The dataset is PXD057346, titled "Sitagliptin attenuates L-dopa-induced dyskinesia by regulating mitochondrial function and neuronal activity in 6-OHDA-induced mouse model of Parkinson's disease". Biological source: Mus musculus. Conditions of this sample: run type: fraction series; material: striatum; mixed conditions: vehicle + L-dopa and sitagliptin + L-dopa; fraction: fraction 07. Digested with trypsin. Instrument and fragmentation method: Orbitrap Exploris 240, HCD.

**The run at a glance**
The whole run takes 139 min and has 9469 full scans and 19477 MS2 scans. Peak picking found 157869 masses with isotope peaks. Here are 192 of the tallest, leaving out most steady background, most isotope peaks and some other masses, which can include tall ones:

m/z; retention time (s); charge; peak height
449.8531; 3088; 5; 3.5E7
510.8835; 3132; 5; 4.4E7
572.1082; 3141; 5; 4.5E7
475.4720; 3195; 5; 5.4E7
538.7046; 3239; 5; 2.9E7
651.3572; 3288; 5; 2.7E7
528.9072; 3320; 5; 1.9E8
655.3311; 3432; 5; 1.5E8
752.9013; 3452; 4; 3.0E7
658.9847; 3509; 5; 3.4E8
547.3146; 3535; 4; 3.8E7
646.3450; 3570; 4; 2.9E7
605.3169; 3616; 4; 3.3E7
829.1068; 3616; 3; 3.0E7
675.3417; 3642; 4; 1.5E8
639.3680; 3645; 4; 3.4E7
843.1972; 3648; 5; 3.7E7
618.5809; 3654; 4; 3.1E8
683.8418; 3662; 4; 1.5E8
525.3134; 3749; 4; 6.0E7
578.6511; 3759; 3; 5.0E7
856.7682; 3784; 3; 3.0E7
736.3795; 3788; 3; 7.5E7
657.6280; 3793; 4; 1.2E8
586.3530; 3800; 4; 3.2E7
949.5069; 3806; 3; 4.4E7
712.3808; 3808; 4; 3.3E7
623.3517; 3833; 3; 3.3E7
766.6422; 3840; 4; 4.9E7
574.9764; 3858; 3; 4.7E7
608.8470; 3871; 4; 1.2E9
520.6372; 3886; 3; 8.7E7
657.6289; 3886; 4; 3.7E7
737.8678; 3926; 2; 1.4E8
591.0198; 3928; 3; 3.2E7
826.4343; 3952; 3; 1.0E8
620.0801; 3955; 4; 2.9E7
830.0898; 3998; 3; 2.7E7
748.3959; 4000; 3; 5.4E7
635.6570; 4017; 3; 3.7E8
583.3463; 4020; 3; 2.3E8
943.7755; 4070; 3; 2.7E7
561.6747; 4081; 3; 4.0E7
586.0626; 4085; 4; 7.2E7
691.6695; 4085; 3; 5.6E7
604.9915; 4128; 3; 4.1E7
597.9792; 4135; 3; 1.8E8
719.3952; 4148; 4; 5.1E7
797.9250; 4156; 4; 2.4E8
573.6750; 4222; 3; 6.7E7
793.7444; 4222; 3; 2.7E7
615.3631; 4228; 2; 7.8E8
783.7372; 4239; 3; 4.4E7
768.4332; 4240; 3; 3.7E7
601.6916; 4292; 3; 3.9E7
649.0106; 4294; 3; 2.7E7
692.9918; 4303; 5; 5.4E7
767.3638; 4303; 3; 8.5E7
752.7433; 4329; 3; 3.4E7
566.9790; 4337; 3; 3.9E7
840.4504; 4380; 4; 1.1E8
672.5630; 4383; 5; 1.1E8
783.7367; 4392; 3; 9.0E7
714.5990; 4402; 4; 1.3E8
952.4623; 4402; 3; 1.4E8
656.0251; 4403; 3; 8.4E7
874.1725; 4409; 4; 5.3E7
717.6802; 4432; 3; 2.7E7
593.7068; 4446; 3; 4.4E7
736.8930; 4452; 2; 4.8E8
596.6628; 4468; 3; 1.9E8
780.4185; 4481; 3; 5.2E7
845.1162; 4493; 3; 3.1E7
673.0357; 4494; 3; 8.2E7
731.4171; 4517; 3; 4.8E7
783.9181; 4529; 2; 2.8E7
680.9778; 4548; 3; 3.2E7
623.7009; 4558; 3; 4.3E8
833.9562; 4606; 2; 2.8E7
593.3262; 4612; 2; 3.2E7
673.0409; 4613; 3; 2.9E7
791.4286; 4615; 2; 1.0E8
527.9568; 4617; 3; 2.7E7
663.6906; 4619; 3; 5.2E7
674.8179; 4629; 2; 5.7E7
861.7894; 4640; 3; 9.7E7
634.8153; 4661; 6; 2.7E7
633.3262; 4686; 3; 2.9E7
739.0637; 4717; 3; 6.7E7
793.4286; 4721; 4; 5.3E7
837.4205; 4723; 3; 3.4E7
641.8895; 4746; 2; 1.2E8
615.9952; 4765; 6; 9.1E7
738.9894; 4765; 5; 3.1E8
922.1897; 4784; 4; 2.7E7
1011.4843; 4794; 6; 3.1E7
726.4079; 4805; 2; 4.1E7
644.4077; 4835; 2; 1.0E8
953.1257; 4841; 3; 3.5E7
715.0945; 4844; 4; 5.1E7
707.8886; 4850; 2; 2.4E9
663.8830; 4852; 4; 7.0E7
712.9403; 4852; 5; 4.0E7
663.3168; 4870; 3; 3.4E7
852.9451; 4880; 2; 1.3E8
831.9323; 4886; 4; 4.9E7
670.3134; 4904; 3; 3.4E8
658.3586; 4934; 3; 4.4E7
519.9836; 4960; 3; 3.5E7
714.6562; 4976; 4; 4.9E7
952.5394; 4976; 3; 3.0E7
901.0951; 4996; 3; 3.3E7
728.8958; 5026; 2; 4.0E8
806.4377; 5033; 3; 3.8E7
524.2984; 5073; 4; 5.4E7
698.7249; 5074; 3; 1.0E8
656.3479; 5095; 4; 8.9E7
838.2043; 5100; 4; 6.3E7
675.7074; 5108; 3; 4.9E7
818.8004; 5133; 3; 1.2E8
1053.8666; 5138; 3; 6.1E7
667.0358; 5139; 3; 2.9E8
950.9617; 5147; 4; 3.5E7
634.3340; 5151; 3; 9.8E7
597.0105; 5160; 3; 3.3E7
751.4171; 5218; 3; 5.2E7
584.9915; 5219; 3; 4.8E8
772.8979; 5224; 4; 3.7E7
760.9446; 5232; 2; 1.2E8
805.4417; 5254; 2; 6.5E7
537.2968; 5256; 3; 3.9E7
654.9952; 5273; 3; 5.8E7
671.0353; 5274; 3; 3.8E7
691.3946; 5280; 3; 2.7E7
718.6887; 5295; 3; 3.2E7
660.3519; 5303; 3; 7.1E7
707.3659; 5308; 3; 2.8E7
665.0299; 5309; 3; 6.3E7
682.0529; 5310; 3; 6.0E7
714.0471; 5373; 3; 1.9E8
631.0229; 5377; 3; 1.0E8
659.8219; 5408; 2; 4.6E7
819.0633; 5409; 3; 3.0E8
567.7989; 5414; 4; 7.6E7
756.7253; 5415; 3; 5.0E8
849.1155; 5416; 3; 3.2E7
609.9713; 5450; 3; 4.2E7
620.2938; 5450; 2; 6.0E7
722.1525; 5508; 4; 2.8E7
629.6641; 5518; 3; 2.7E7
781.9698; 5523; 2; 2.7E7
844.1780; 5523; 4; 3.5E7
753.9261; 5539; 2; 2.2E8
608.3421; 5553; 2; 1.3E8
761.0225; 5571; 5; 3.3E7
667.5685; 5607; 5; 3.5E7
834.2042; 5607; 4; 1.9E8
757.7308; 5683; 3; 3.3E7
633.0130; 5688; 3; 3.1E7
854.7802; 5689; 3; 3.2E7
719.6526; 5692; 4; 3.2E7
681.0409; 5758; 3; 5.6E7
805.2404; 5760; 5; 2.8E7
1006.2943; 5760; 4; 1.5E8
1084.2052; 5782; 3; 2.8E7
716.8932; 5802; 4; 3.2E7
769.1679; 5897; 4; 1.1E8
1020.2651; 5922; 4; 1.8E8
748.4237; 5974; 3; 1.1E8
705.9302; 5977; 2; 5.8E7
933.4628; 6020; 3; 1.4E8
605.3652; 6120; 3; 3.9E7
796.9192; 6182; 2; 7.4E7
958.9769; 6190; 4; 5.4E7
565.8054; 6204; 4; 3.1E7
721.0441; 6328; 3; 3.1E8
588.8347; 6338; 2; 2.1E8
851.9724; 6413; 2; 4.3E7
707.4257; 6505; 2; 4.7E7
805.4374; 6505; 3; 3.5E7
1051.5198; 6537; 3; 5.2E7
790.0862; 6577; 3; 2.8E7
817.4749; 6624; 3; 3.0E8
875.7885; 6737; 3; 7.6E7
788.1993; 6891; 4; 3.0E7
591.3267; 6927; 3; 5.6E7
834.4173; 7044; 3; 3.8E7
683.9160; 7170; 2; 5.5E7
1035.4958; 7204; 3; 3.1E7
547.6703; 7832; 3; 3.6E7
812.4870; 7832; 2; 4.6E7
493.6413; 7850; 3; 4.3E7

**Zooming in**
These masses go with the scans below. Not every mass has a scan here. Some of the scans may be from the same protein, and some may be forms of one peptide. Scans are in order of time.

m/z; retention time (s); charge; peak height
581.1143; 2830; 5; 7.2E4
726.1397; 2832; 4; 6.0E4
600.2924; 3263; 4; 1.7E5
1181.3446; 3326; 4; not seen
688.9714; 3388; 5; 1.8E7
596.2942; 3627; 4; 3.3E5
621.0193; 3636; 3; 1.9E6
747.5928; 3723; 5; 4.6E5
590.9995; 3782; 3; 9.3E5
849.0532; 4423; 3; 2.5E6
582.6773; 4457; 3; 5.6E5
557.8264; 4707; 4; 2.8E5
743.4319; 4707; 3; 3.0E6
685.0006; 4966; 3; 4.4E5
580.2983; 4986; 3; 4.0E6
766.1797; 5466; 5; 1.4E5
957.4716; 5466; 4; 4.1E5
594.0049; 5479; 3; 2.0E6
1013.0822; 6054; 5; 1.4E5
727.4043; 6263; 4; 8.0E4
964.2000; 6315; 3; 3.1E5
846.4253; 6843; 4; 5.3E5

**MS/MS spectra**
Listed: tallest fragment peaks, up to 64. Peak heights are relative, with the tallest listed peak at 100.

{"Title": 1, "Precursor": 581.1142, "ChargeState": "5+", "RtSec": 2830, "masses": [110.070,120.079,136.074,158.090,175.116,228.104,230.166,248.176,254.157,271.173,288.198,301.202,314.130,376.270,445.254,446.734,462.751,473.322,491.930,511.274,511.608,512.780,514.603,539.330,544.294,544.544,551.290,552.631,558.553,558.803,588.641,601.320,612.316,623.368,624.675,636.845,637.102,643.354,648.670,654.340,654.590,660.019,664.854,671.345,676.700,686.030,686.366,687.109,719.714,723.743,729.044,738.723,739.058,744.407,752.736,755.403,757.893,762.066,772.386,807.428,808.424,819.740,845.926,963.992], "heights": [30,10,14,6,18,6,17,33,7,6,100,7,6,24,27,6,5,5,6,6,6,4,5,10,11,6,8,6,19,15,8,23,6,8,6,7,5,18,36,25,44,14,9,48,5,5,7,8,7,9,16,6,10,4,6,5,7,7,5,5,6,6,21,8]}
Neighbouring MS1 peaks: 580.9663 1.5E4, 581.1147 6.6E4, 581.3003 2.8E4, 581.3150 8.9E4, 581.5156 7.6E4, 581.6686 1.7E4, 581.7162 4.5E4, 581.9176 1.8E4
Fragment annotation: y1 175.116, y2 288.198, y5 601.320, y11++ 664.854, y17+++ 660.019, y19+++ 744.407, b1 301.202, b3 445.254, b5 671.345, b7++ 462.751, b8++ 511.274, y1-NH3 158.090, y2-NH3 271.173, b9-NH3++ 551.290, a5 643.354, internal PTD 314.130, whole tag 230.166
Suggested sequence: [+229.1629]-ASGPEPRPPARVETLREEVPTDLR [fairly high, 90%]

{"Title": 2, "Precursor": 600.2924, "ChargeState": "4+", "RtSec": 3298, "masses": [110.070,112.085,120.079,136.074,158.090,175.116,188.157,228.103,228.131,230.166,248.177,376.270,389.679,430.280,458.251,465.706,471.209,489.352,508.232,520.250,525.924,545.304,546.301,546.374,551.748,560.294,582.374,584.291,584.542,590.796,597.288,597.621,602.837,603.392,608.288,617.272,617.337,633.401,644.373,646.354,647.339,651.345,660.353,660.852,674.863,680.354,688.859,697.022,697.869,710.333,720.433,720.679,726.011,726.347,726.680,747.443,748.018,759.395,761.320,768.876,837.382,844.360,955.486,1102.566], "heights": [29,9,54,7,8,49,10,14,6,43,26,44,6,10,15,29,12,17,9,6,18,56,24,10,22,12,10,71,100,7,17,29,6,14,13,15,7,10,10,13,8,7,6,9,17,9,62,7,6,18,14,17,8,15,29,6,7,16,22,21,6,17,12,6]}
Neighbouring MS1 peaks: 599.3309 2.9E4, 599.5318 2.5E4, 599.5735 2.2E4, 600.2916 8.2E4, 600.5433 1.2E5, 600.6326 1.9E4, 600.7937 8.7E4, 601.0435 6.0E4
Fragment annotation: y1 175.116, y7++ 389.679, b2 430.280, b3 545.304, b4 644.373, b5 759.395, b6++ 458.251, b8++ 560.294, b10++ 660.353, b11++ 688.859, y1-NH3 158.090, y5-NH3 617.272, y7-NH3 761.320, b7-NH3 955.486, b8-NH3 1102.566, b10-H2O++ 651.345, b11-NH3++ 680.354, p-CH4SO++++ 584.291, R-NH3 immonium 112.085, F immonium 120.079, whole tag 230.166, p-CH4SO++++ M+1 584.542, b10++ M+1 660.852
Suggested sequence: [+229.1629]-SIDVDRGFLSGPM[+15.9949]GSGMRDR [high, 99%]

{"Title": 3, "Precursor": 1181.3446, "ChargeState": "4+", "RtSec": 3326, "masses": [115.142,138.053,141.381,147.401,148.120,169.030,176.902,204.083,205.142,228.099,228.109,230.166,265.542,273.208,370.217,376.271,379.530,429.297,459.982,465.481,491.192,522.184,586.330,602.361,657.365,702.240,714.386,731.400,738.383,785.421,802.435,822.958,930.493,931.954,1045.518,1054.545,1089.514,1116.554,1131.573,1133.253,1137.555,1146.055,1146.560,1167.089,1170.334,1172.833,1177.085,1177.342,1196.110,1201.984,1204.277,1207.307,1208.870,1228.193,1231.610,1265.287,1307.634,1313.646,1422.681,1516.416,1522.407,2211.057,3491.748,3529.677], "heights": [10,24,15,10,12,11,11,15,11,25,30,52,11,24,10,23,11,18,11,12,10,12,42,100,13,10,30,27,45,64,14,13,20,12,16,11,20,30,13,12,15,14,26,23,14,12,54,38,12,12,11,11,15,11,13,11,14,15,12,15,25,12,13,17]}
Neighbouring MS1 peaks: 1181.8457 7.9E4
Fragment annotation: y1 376.271, y3 602.361, y4 731.400, y5 802.435, y6 930.493, y7 1045.518, y8 1116.554, y17++ 1131.573, y18++ 1167.089, y37+++ 1422.681, b4 586.330, b5 657.365, b6 714.386, b7 785.421, b14++ 738.383, b20++ 1089.514, b21++ 1146.055, b35+++ 1307.634, a1 273.208, a3 429.297, p-NH3++++ 1177.085, whole tag 230.166, b21++ M+1 1146.560, p-NH3++++ M+1 1177.342
Suggested sequence: [+229.1629]-AGVEAGAPPGRAPDQEETNTLVANTSNSN[+0.9840]GLK[+229.1629]ADQAEPEK[+229.1629] [low, 45%] / [+229.1629]-AGVEAGAPPGRAPDQEETNTLVANTSNSNGLK[+229.1629]ADQAEPEK[+229.1629] selected as M+1 [very low, 20%] / [+229.1629]-AGVEAGAPPGRAPDQEETNTLVAN[+0.9840]TSNSNGLK[+229.1629]ADQAEPEK[+229.1629] [very low, 10%] / [+229.1629]-AGVEAGAPPGRAPDQEETNTLVANTSN[+0.9840]SNGLK[+229.1629]ADQAEPEK[+229.1629] [very low, 10%]

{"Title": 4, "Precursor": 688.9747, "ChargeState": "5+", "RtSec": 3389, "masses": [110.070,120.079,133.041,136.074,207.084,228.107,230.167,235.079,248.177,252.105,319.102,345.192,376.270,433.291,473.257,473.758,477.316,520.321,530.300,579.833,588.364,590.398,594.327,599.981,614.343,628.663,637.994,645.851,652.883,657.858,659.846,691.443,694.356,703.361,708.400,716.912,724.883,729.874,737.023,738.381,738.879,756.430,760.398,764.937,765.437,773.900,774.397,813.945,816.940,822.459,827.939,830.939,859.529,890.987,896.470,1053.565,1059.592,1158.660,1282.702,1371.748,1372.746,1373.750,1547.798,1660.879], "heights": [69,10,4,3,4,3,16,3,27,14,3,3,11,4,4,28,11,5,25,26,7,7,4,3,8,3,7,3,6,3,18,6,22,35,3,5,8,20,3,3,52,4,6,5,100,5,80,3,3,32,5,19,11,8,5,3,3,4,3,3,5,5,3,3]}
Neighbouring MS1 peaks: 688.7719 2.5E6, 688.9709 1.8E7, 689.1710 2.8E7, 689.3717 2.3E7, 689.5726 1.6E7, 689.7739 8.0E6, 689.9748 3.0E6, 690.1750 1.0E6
Fragment annotation: no ion series assigned
Suggested sequence: unknown

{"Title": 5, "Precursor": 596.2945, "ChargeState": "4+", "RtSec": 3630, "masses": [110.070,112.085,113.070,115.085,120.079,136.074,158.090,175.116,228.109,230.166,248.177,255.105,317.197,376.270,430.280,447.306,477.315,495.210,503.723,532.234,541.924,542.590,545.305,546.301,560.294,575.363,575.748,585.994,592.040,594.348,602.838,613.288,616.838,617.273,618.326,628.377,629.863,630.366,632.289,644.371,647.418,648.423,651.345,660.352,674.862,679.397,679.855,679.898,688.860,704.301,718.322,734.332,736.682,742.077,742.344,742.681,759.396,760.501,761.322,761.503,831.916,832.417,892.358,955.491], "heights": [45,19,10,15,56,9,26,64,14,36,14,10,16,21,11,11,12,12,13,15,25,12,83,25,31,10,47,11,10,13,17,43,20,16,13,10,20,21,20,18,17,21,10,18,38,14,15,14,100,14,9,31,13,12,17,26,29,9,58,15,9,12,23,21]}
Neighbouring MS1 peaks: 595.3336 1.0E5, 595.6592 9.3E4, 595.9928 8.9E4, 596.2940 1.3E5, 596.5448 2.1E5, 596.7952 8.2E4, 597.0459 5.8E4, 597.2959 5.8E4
Compared with scan 2, the neutral mass is about 15.99 Da lighter. Recurring here: scan 2's b2, b3, b4, b5, b8++, b10++, b11++ and y1.
Fragment annotation: y1 175.116, y9++ 503.723, y10++ 532.234, y11++ 575.748, y12++ 632.289, y14++ 734.332, y15+++ 541.924, y17+++ 613.288, b1 317.197, b2 430.280, b3 545.305, b4 644.371, b5 759.396, b8++ 560.294, b9++ 616.838, b10++ 660.352, b11++ 688.860, b19+++ 736.682, y1-NH3 158.090, y5-NH3 617.273, y6-NH3 704.301, y7-NH3 761.322, y8-NH3 892.358, y9-NH3++ 495.210, b7-NH3 955.491, b10-H2O++ 651.345, b11-H2O++ 679.855, p-NH3++++ 592.040, R-NH3 immonium 112.085, F immonium 120.079, whole tag 230.166
Suggested sequence: [+229.1629]-SIDVDRGFLSGPMGSGMRDR [high, 99%]

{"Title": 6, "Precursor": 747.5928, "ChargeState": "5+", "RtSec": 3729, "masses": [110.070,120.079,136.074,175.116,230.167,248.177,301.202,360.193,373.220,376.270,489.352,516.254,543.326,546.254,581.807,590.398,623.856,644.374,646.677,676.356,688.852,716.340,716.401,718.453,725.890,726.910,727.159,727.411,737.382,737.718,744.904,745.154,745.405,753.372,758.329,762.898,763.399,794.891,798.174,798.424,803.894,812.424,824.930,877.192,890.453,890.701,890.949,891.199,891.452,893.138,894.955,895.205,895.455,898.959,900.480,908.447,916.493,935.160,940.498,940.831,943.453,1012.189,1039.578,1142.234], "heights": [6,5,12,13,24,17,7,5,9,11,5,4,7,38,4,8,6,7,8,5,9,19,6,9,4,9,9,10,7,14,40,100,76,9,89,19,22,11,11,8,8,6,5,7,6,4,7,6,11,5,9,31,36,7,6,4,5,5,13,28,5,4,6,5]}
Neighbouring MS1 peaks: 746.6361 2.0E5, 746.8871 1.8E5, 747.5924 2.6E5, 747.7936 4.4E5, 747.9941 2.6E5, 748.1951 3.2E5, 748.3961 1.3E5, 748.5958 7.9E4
Fragment annotation: y1 175.116, y3 360.193, y5 546.254, y7 758.329, y14++ 898.959, y18+++ 737.382, b1 301.202, b3 543.326, b4 644.374, b7++ 623.856, b9++ 762.898, b13+++ 646.677, Y immonium 136.074, whole tag 230.167, y18+++ M+1 737.718, b9++ M+1 763.399
Suggested sequence: [+229.1629]-ALETMNK[+229.1629]YDLSGRPLNIK[+229.1629]EDPDGENAR [fairly high, 90%]

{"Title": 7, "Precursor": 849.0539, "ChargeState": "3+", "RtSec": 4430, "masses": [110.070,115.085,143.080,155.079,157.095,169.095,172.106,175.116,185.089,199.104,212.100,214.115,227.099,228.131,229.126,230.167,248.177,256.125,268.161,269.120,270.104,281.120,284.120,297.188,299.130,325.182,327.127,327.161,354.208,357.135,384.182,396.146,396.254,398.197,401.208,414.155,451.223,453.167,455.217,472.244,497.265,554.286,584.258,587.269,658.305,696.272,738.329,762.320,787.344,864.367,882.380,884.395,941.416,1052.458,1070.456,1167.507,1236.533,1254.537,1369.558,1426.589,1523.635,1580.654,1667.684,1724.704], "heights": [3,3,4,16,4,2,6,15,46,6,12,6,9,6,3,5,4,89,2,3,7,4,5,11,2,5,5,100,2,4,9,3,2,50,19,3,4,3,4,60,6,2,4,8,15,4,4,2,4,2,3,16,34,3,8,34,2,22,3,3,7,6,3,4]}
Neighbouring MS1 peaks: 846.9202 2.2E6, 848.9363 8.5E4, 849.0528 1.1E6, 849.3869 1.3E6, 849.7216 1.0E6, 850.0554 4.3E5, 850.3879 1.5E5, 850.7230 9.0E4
Fragment annotation: y1 175.116, y3 401.208, y4 472.244, y5 587.269, y6 658.305, y7 787.344, y8 884.395, y9 941.416, y10 1070.456, y11 1167.507, y11++ 584.258, y12 1254.537, y13 1369.558, y14 1426.589, y15 1523.635, y15++ 762.320, y16 1580.654, y17 1667.684, y18 1724.704, b2 185.089, b3 256.125, b4 327.161, b5 398.197, b6 497.265, b7 554.286, y3-NH3 384.182, y4-NH3 455.217, y12-H2O 1236.533, a2 157.095, a3 228.131, internal AA-CO 115.085, internal AA 143.080, internal GP 155.079, internal AP 169.095, internal PE-CO 199.104, internal GPG 212.100, internal AAA 214.115, internal PE 227.099, internal PGL 268.161, internal PGD 270.104, internal PEG 284.120, internal GSGP 299.130, internal AVGP 325.182, internal GPGD 327.127, internal PGDS 357.135
Suggested sequence: [+42.0106]-AAAAAVGPGLGSGPGDSPEGPEADAPER [high, 99%]

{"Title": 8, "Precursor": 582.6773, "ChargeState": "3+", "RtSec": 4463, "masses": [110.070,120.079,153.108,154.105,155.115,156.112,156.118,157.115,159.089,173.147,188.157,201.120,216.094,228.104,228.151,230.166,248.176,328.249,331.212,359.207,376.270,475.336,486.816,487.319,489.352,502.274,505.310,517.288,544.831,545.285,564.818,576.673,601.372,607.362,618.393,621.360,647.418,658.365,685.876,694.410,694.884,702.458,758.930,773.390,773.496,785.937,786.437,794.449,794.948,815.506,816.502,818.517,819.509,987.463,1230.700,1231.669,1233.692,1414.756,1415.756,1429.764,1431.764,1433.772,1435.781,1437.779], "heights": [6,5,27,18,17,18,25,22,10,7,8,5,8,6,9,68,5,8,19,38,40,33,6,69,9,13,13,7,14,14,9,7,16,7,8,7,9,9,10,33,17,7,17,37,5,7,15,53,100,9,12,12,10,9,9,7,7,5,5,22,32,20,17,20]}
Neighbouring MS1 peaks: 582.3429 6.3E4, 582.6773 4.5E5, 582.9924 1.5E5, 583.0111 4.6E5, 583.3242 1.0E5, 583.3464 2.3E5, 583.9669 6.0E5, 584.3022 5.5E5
Fragment annotation: no ion series assigned
Suggested sequence: no confident match

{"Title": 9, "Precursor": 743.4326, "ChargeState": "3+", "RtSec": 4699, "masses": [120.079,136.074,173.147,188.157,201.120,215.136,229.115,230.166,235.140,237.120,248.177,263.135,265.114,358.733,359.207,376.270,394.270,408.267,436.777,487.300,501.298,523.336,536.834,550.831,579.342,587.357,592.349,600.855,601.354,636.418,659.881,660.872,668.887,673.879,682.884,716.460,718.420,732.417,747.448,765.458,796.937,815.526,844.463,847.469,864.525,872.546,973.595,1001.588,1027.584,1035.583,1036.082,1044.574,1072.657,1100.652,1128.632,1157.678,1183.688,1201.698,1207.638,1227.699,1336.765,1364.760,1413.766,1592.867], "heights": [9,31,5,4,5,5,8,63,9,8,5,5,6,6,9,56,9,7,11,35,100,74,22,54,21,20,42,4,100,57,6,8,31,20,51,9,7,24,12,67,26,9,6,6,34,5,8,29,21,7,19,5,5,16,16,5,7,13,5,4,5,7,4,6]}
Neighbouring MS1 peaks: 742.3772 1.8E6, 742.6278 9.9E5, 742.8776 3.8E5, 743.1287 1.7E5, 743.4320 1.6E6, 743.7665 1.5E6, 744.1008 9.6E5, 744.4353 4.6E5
Fragment annotation: y1 376.270, y2 523.336, y3 636.418, y4 765.458, y5 864.525, y6 1027.584, y7 1128.632, y8 1227.699, y10 1413.766, b1 359.207, b2 716.460, b2++ 358.733, b3 815.526, b3++ 408.267, b4 872.546, b4++ 436.777, b5 1001.588, b5++ 501.298, b6 1100.652, b6++ 550.831, b7 1201.698, b7++ 601.354, b8 1364.760, b8++ 682.884, b9++ 732.417, b10 1592.867, b10++ 796.937, y4-H2O 747.448, b7-H2O 1183.688, b7-H2O++ 592.349, b8-H2O++ 673.879, a5 973.595, a6 1072.657, a8 1336.765, internal VT 201.120, internal EV 229.115, internal YV-CO 235.140, internal TY-CO 237.120, internal YV 263.135, internal TY 265.114, F immonium 120.079, Y immonium 136.074, whole tag 230.166
Suggested sequence: [+229.1629]-EK[+229.1629]VGEVTYVELFK[+229.1629] [high, 99%]

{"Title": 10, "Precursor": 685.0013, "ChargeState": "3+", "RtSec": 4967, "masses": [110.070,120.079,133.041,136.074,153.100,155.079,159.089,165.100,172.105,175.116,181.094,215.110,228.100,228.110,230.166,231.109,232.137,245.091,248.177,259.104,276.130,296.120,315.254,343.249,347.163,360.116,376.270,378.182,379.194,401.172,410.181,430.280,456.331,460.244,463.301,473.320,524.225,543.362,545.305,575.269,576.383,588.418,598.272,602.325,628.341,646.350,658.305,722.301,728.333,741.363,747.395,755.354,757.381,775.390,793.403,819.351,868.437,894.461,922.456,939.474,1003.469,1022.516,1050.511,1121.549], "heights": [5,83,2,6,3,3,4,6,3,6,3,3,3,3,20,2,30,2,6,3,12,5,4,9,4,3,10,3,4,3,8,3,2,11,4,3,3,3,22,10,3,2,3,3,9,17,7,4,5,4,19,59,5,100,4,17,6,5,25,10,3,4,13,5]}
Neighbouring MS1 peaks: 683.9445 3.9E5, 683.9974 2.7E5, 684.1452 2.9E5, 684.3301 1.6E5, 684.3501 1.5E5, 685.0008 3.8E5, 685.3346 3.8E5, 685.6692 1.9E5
Fragment annotation: y1 175.116, y2 232.137, y3 347.163, y4 460.244, y5 575.269, y6 722.301, y7 819.351, y7++ 410.181, y9 1003.469, b1 343.249, b2 430.280, b3 545.305, b4 646.350, b5 775.390, b6 922.456, b7 1050.511, b8 1121.549, y2-NH3 215.110, y6-CH4SO 658.305, y7-CH4SO 755.354, y7-CH4SO++ 378.182, y7-H2O++ 401.172, y8-CH4SO 868.437, y9-CH4SO 939.474, b4-H2O 628.341, b5-H2O 757.381, a1 315.254, a5 747.395, a6 894.461, a7 1022.516, internal PM[+15.9949] 245.091, internal FQ 276.130, internal PM[+15.9949]D 360.116, F immonium 120.079, whole tag 230.166
Suggested sequence: [+229.1629]-ISDTEFQALPM[+15.9949]DLDGR [high, 99%]

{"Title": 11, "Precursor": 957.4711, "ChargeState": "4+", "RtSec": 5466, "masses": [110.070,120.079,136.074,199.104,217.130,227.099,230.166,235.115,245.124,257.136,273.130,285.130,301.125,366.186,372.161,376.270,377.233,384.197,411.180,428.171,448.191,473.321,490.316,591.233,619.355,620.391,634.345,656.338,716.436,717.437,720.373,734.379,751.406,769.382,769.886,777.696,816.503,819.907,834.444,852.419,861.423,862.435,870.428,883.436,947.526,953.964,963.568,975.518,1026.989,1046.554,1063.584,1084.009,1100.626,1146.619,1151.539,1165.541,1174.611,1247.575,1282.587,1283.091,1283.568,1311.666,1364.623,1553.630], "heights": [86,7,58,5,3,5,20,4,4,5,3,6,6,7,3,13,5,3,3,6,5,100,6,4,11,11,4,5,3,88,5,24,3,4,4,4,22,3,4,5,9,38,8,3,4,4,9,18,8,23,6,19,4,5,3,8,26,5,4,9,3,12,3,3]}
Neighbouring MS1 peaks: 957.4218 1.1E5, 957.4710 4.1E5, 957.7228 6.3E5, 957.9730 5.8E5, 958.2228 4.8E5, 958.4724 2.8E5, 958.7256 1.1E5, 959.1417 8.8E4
Fragment annotation: y1 376.270, y2 473.321, y3 620.391, y4 717.437, y5 816.503, y6 963.568, y7 1100.626, b1 377.233, b2 490.316, b3 619.355, b4 734.379, b5 862.435, b6 975.518, b7 1046.554, b8 1174.611, b9 1311.666, b9++ 656.338, b11++ 769.382, b12++ 819.907, b13++ 870.428, b16++ 1026.989, b17++ 1084.009, b18++ 1165.541, b20++ 1282.587, b13-H2O++ 861.423, b15-NH3++ 953.964, a5 834.444, a6 947.526, a8 1146.619, internal TP 199.104, internal PF-CO 217.130, internal PE 227.099, internal HP 235.115, internal PF 245.124, internal HF-CO 257.136, internal YH-CO 273.130, internal HF 285.130, internal YH 301.125, internal AYH 372.161, internal HFV 384.197, internal PSEN 428.171, internal YHF 448.191, internal PSENY 591.233, H immonium 110.070, F immonium 120.079, Y immonium 136.074, whole tag 230.166, b11++ M+1 769.886, b20++ M+1 1283.091
Suggested sequence: [+229.1629]-FLEDQIAQHPETTPSENYYAYHFVPFPK[+229.1629] [high, 99%]

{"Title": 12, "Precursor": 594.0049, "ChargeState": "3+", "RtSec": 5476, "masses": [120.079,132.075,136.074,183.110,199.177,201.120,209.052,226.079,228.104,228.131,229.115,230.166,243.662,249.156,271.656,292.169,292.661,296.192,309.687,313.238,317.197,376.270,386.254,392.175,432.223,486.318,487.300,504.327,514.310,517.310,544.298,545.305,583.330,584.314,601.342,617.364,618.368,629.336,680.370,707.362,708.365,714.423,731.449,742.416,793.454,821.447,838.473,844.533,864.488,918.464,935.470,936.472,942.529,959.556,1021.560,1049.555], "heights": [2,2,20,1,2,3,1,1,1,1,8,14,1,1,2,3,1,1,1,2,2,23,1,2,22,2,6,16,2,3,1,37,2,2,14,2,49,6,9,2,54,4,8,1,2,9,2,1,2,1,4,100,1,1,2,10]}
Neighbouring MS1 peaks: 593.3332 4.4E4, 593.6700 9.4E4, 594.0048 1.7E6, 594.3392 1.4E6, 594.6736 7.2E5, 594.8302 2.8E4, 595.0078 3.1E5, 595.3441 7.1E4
Fragment annotation: y1 376.270, y2 504.327, y3 618.368, y3++ 309.687, y4 731.449, y5 844.533, y6 959.556, b1 317.197, b2 432.223, b3 545.305, b4 708.365, b5 821.447, b6 936.472, b7 1049.555, y2-H2O 486.318, y2-NH3 487.300, y3-NH3 601.342, y4-NH3 714.423, y6-NH3 942.529, b6-H2O 918.464, a3 517.310, a4 680.370, a5 793.454, a7 1021.560, internal DL-CO 201.120, internal IN 228.131, internal DL 229.115, internal DLY 392.175, Y immonium 136.074, whole tag 230.166
Suggested sequence: [+229.1629]-SDLYLDLINQK[+229.1629] [high, 99%]

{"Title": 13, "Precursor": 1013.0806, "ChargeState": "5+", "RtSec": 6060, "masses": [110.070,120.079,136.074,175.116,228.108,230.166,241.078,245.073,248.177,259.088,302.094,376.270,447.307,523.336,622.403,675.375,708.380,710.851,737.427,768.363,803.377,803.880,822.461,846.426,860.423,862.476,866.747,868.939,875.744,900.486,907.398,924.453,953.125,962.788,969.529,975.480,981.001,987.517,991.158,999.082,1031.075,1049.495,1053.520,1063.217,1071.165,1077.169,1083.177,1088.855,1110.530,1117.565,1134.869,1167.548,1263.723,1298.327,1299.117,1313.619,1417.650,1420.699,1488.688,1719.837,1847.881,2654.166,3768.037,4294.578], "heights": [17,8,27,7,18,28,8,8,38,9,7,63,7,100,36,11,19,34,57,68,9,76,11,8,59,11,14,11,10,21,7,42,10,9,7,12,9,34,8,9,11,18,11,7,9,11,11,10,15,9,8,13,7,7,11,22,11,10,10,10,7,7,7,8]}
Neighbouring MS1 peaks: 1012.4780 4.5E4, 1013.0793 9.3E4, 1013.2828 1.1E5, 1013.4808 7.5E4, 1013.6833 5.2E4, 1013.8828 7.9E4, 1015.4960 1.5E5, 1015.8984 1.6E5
Fragment annotation: no ion series assigned
Suggested sequence: no reliable match

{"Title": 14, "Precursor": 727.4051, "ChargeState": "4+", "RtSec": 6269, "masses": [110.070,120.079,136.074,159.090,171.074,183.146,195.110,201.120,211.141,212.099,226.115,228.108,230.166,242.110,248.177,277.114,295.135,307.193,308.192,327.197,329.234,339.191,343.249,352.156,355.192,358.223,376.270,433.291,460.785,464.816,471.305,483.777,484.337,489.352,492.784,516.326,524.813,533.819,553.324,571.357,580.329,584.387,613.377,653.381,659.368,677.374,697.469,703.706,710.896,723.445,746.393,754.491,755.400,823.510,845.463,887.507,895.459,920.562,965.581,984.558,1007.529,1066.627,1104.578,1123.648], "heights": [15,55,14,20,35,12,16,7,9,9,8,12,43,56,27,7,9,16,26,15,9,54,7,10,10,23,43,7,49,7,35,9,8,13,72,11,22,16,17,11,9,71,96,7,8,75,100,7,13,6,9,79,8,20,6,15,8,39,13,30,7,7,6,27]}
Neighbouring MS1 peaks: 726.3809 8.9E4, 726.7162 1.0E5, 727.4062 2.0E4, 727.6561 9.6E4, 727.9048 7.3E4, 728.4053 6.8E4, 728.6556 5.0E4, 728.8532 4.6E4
Fragment annotation: y4 677.374, y4++ 339.191, y6 887.507, y7 984.558, y7++ 492.784, b1 358.223, b2 471.305, b3 584.387, b4 697.469, b5 754.491, b7 965.581, b8 1066.627, b9 1123.648, y3-CH4SO 516.326, y4-CH4SO 613.377, y4-H2O 659.368, y4-CH4SO++ 307.193, y6-CH4SO 823.510, y7-CH4SO 920.562, y7-CH4SO++ 460.785, internal LP-CO 183.146, internal PP 195.110, internal LS 201.120, internal LP 211.141, internal PN 212.099, internal PGA 226.115, internal LPP 308.192, whole tag 230.166
Suggested sequence: [+229.1629]-QILLGPNTGLSGGM[+15.9949]PGALPPLPGK[+229.1629]M[+15.9949] [high, 99%]

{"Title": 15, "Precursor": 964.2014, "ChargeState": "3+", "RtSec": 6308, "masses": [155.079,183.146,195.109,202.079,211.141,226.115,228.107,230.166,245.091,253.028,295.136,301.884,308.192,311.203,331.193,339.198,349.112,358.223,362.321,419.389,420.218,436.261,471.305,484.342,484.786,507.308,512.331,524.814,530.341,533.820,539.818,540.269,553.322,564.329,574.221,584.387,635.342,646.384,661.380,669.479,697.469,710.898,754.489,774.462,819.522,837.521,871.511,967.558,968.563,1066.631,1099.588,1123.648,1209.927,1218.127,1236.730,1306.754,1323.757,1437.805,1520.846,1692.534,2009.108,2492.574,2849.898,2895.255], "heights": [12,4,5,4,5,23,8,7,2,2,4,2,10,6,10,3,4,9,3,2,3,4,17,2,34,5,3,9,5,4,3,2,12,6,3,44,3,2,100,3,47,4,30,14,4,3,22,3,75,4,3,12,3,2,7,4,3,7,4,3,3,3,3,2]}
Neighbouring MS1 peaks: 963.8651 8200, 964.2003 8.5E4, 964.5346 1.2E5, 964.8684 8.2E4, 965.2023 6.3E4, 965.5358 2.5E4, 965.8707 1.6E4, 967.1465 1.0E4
Compared with scan 14, this peptide measures about 16.01 Da lighter. Recurring here: scan 14's b1, b2, b3, b4, b5, b8 and b9. Shifted by that mass, divided by the ion's charge: scan 14's y4 to 661.380, y4++ to 331.193, y6 to 871.511, y7 to 968.563, y7++ to 484.786.
Fragment annotation: y2 507.308, y3 564.329, y4 661.380, y4++ 331.193, y5 774.462, y6 871.511, y6++ 436.261, y7 968.563, y7++ 484.786, y11 1306.754, b1 358.223, b2 471.305, b3 584.387, b4 697.469, b5 754.489, b8 1066.631, b9 1123.648, b10 1236.730, b11 1323.757, b13 1437.805, b14-CH4SO 1520.846, a4 669.479, internal GP 155.079, internal LP-CO 183.146, internal PP 195.109, internal SGG 202.079, internal LP 211.141, internal PGA 226.115, internal M[+15.9949]P 245.091, internal LPP 308.192, internal PGAL 339.198, internal SGGM[+15.9949] 349.112, internal PGK[+229.1629] 512.331, whole tag 230.166
Suggested sequence: [+229.1629]-QILLGPNTGLSGGM[+15.9949]PGALPPLPGK[+229.1629]M [high, 99%]

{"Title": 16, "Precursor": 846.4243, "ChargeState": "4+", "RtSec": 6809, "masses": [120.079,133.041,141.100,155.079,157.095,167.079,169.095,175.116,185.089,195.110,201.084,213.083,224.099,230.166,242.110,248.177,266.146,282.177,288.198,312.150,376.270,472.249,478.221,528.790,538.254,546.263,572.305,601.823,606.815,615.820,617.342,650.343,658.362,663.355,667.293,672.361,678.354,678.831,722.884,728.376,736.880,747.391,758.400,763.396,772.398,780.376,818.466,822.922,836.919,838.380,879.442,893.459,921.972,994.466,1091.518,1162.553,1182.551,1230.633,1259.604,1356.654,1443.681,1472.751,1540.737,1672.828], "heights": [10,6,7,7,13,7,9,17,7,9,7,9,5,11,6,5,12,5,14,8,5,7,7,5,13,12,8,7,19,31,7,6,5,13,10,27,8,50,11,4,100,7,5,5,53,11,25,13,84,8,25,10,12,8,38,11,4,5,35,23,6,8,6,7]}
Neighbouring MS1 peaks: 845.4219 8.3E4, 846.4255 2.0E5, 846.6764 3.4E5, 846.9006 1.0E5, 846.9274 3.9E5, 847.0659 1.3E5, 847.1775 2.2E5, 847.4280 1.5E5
Fragment annotation: y1 175.116, y4 538.254, y5 667.293, y6 780.376, y7 879.442, y8 994.466, y9 1091.518, y9++ 546.263, y10 1162.553, y11 1259.604, y12 1356.654, y12++ 678.831, y13 1443.681, y14 1540.737, b6++ 472.249, b7++ 528.790, b8++ 572.305, b9 1230.633, b9++ 615.820, b10++ 672.361, b11 1472.751, b11++ 736.880, b12++ 772.398, b13 1672.828, b13++ 836.919, b14++ 893.459, b15++ 921.972, b9-H2O++ 606.815, b10-H2O++ 663.355, b12-H2O++ 763.396, internal PA-CO 141.100, internal GP 155.079, internal PS-CO 157.095, internal PS-H2O 167.079, internal PA 169.095, internal PS 185.089, internal PP 195.110, internal EA 201.084, internal PD 213.083, internal GPS-H2O 224.099, internal GPS 242.110, internal PPA 266.146, internal PDV 312.150, internal PPAPD 478.221, F immonium 120.079, whole tag 230.166
Suggested sequence: [+229.1629]-GRLEEELSSLEAELGPSPPAPDVLEFTDR [high, 99%]

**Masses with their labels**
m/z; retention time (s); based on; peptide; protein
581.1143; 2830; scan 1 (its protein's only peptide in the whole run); [+229.1629]-ASGPEPRPPARVETLREEVPTDLR; Bsdc1 (rests on one peptide)
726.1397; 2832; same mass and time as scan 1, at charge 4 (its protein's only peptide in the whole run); [+229.1629]-ASGPEPRPPARVETLREEVPTDLR; Bsdc1 (rests on one peptide)
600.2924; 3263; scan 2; [+229.1629]-SIDVDRGFLSGPM[+15.9949]GSGMRDR; Myef2
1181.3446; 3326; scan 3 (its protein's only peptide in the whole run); [+229.1629]-AGVEAGAPPGRAPDQEETNTLVANTSNSN[+0.9840]GLK[+229.1629]ADQAEPEK[+229.1629] (modification uncertain); Slc30a1 (rests on one peptide)
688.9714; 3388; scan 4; no label; -
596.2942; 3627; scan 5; [+229.1629]-SIDVDRGFLSGPMGSGMRDR; Myef2
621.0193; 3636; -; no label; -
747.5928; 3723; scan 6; [+229.1629]-ALETMNK[+229.1629]YDLSGRPLNIK[+229.1629]EDPDGENAR; Myef2
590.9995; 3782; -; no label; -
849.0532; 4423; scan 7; [+42.0106]-AAAAAVGPGLGSGPGDSPEGPEADAPER; Vps51
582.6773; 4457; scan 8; no label; -
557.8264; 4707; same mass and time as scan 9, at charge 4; [+229.1629]-EK[+229.1629]VGEVTYVELFK[+229.1629]; Myef2
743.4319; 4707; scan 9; [+229.1629]-EK[+229.1629]VGEVTYVELFK[+229.1629]; Myef2
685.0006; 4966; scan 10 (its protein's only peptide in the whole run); [+229.1629]-ISDTEFQALPM[+15.9949]DLDGR; Itga7 (rests on one peptide)
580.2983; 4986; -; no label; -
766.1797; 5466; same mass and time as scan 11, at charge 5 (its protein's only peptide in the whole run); [+229.1629]-FLEDQIAQHPETTPSENYYAYHFVPFPK[+229.1629]; Adprm (rests on one peptide)
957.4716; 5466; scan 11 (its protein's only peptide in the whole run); [+229.1629]-FLEDQIAQHPETTPSENYYAYHFVPFPK[+229.1629]; Adprm (rests on one peptide)
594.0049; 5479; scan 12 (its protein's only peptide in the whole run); [+229.1629]-SDLYLDLINQK[+229.1629]; Rgs3 (rests on one peptide)
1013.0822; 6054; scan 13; no label; -
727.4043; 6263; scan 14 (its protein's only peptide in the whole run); [+229.1629]-QILLGPNTGLSGGM[+15.9949]PGALPPLPGK[+229.1629]M[+15.9949]; Tomm22 (rests on one peptide)
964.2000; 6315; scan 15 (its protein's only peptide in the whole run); [+229.1629]-QILLGPNTGLSGGM[+15.9949]PGALPPLPGK[+229.1629]M; Tomm22 (rests on one peptide)
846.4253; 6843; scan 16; [+229.1629]-GRLEEELSSLEAELGPSPPAPDVLEFTDR; Vps51

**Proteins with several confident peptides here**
- Scans 2, 5, 6 and 9: 3 peptides of Myelin expression factor 2 (Myef2, Q8C854). These scans cover residues 113-125, 148-174 and 489-508 of its 591 residues.
- Scans 7 and 16: 2 peptides of Vacuolar protein sorting-associated protein 51 homolog (Vps51, Q3UVL4). These scans cover residues 2-29 and 278-306 of its 782 residues.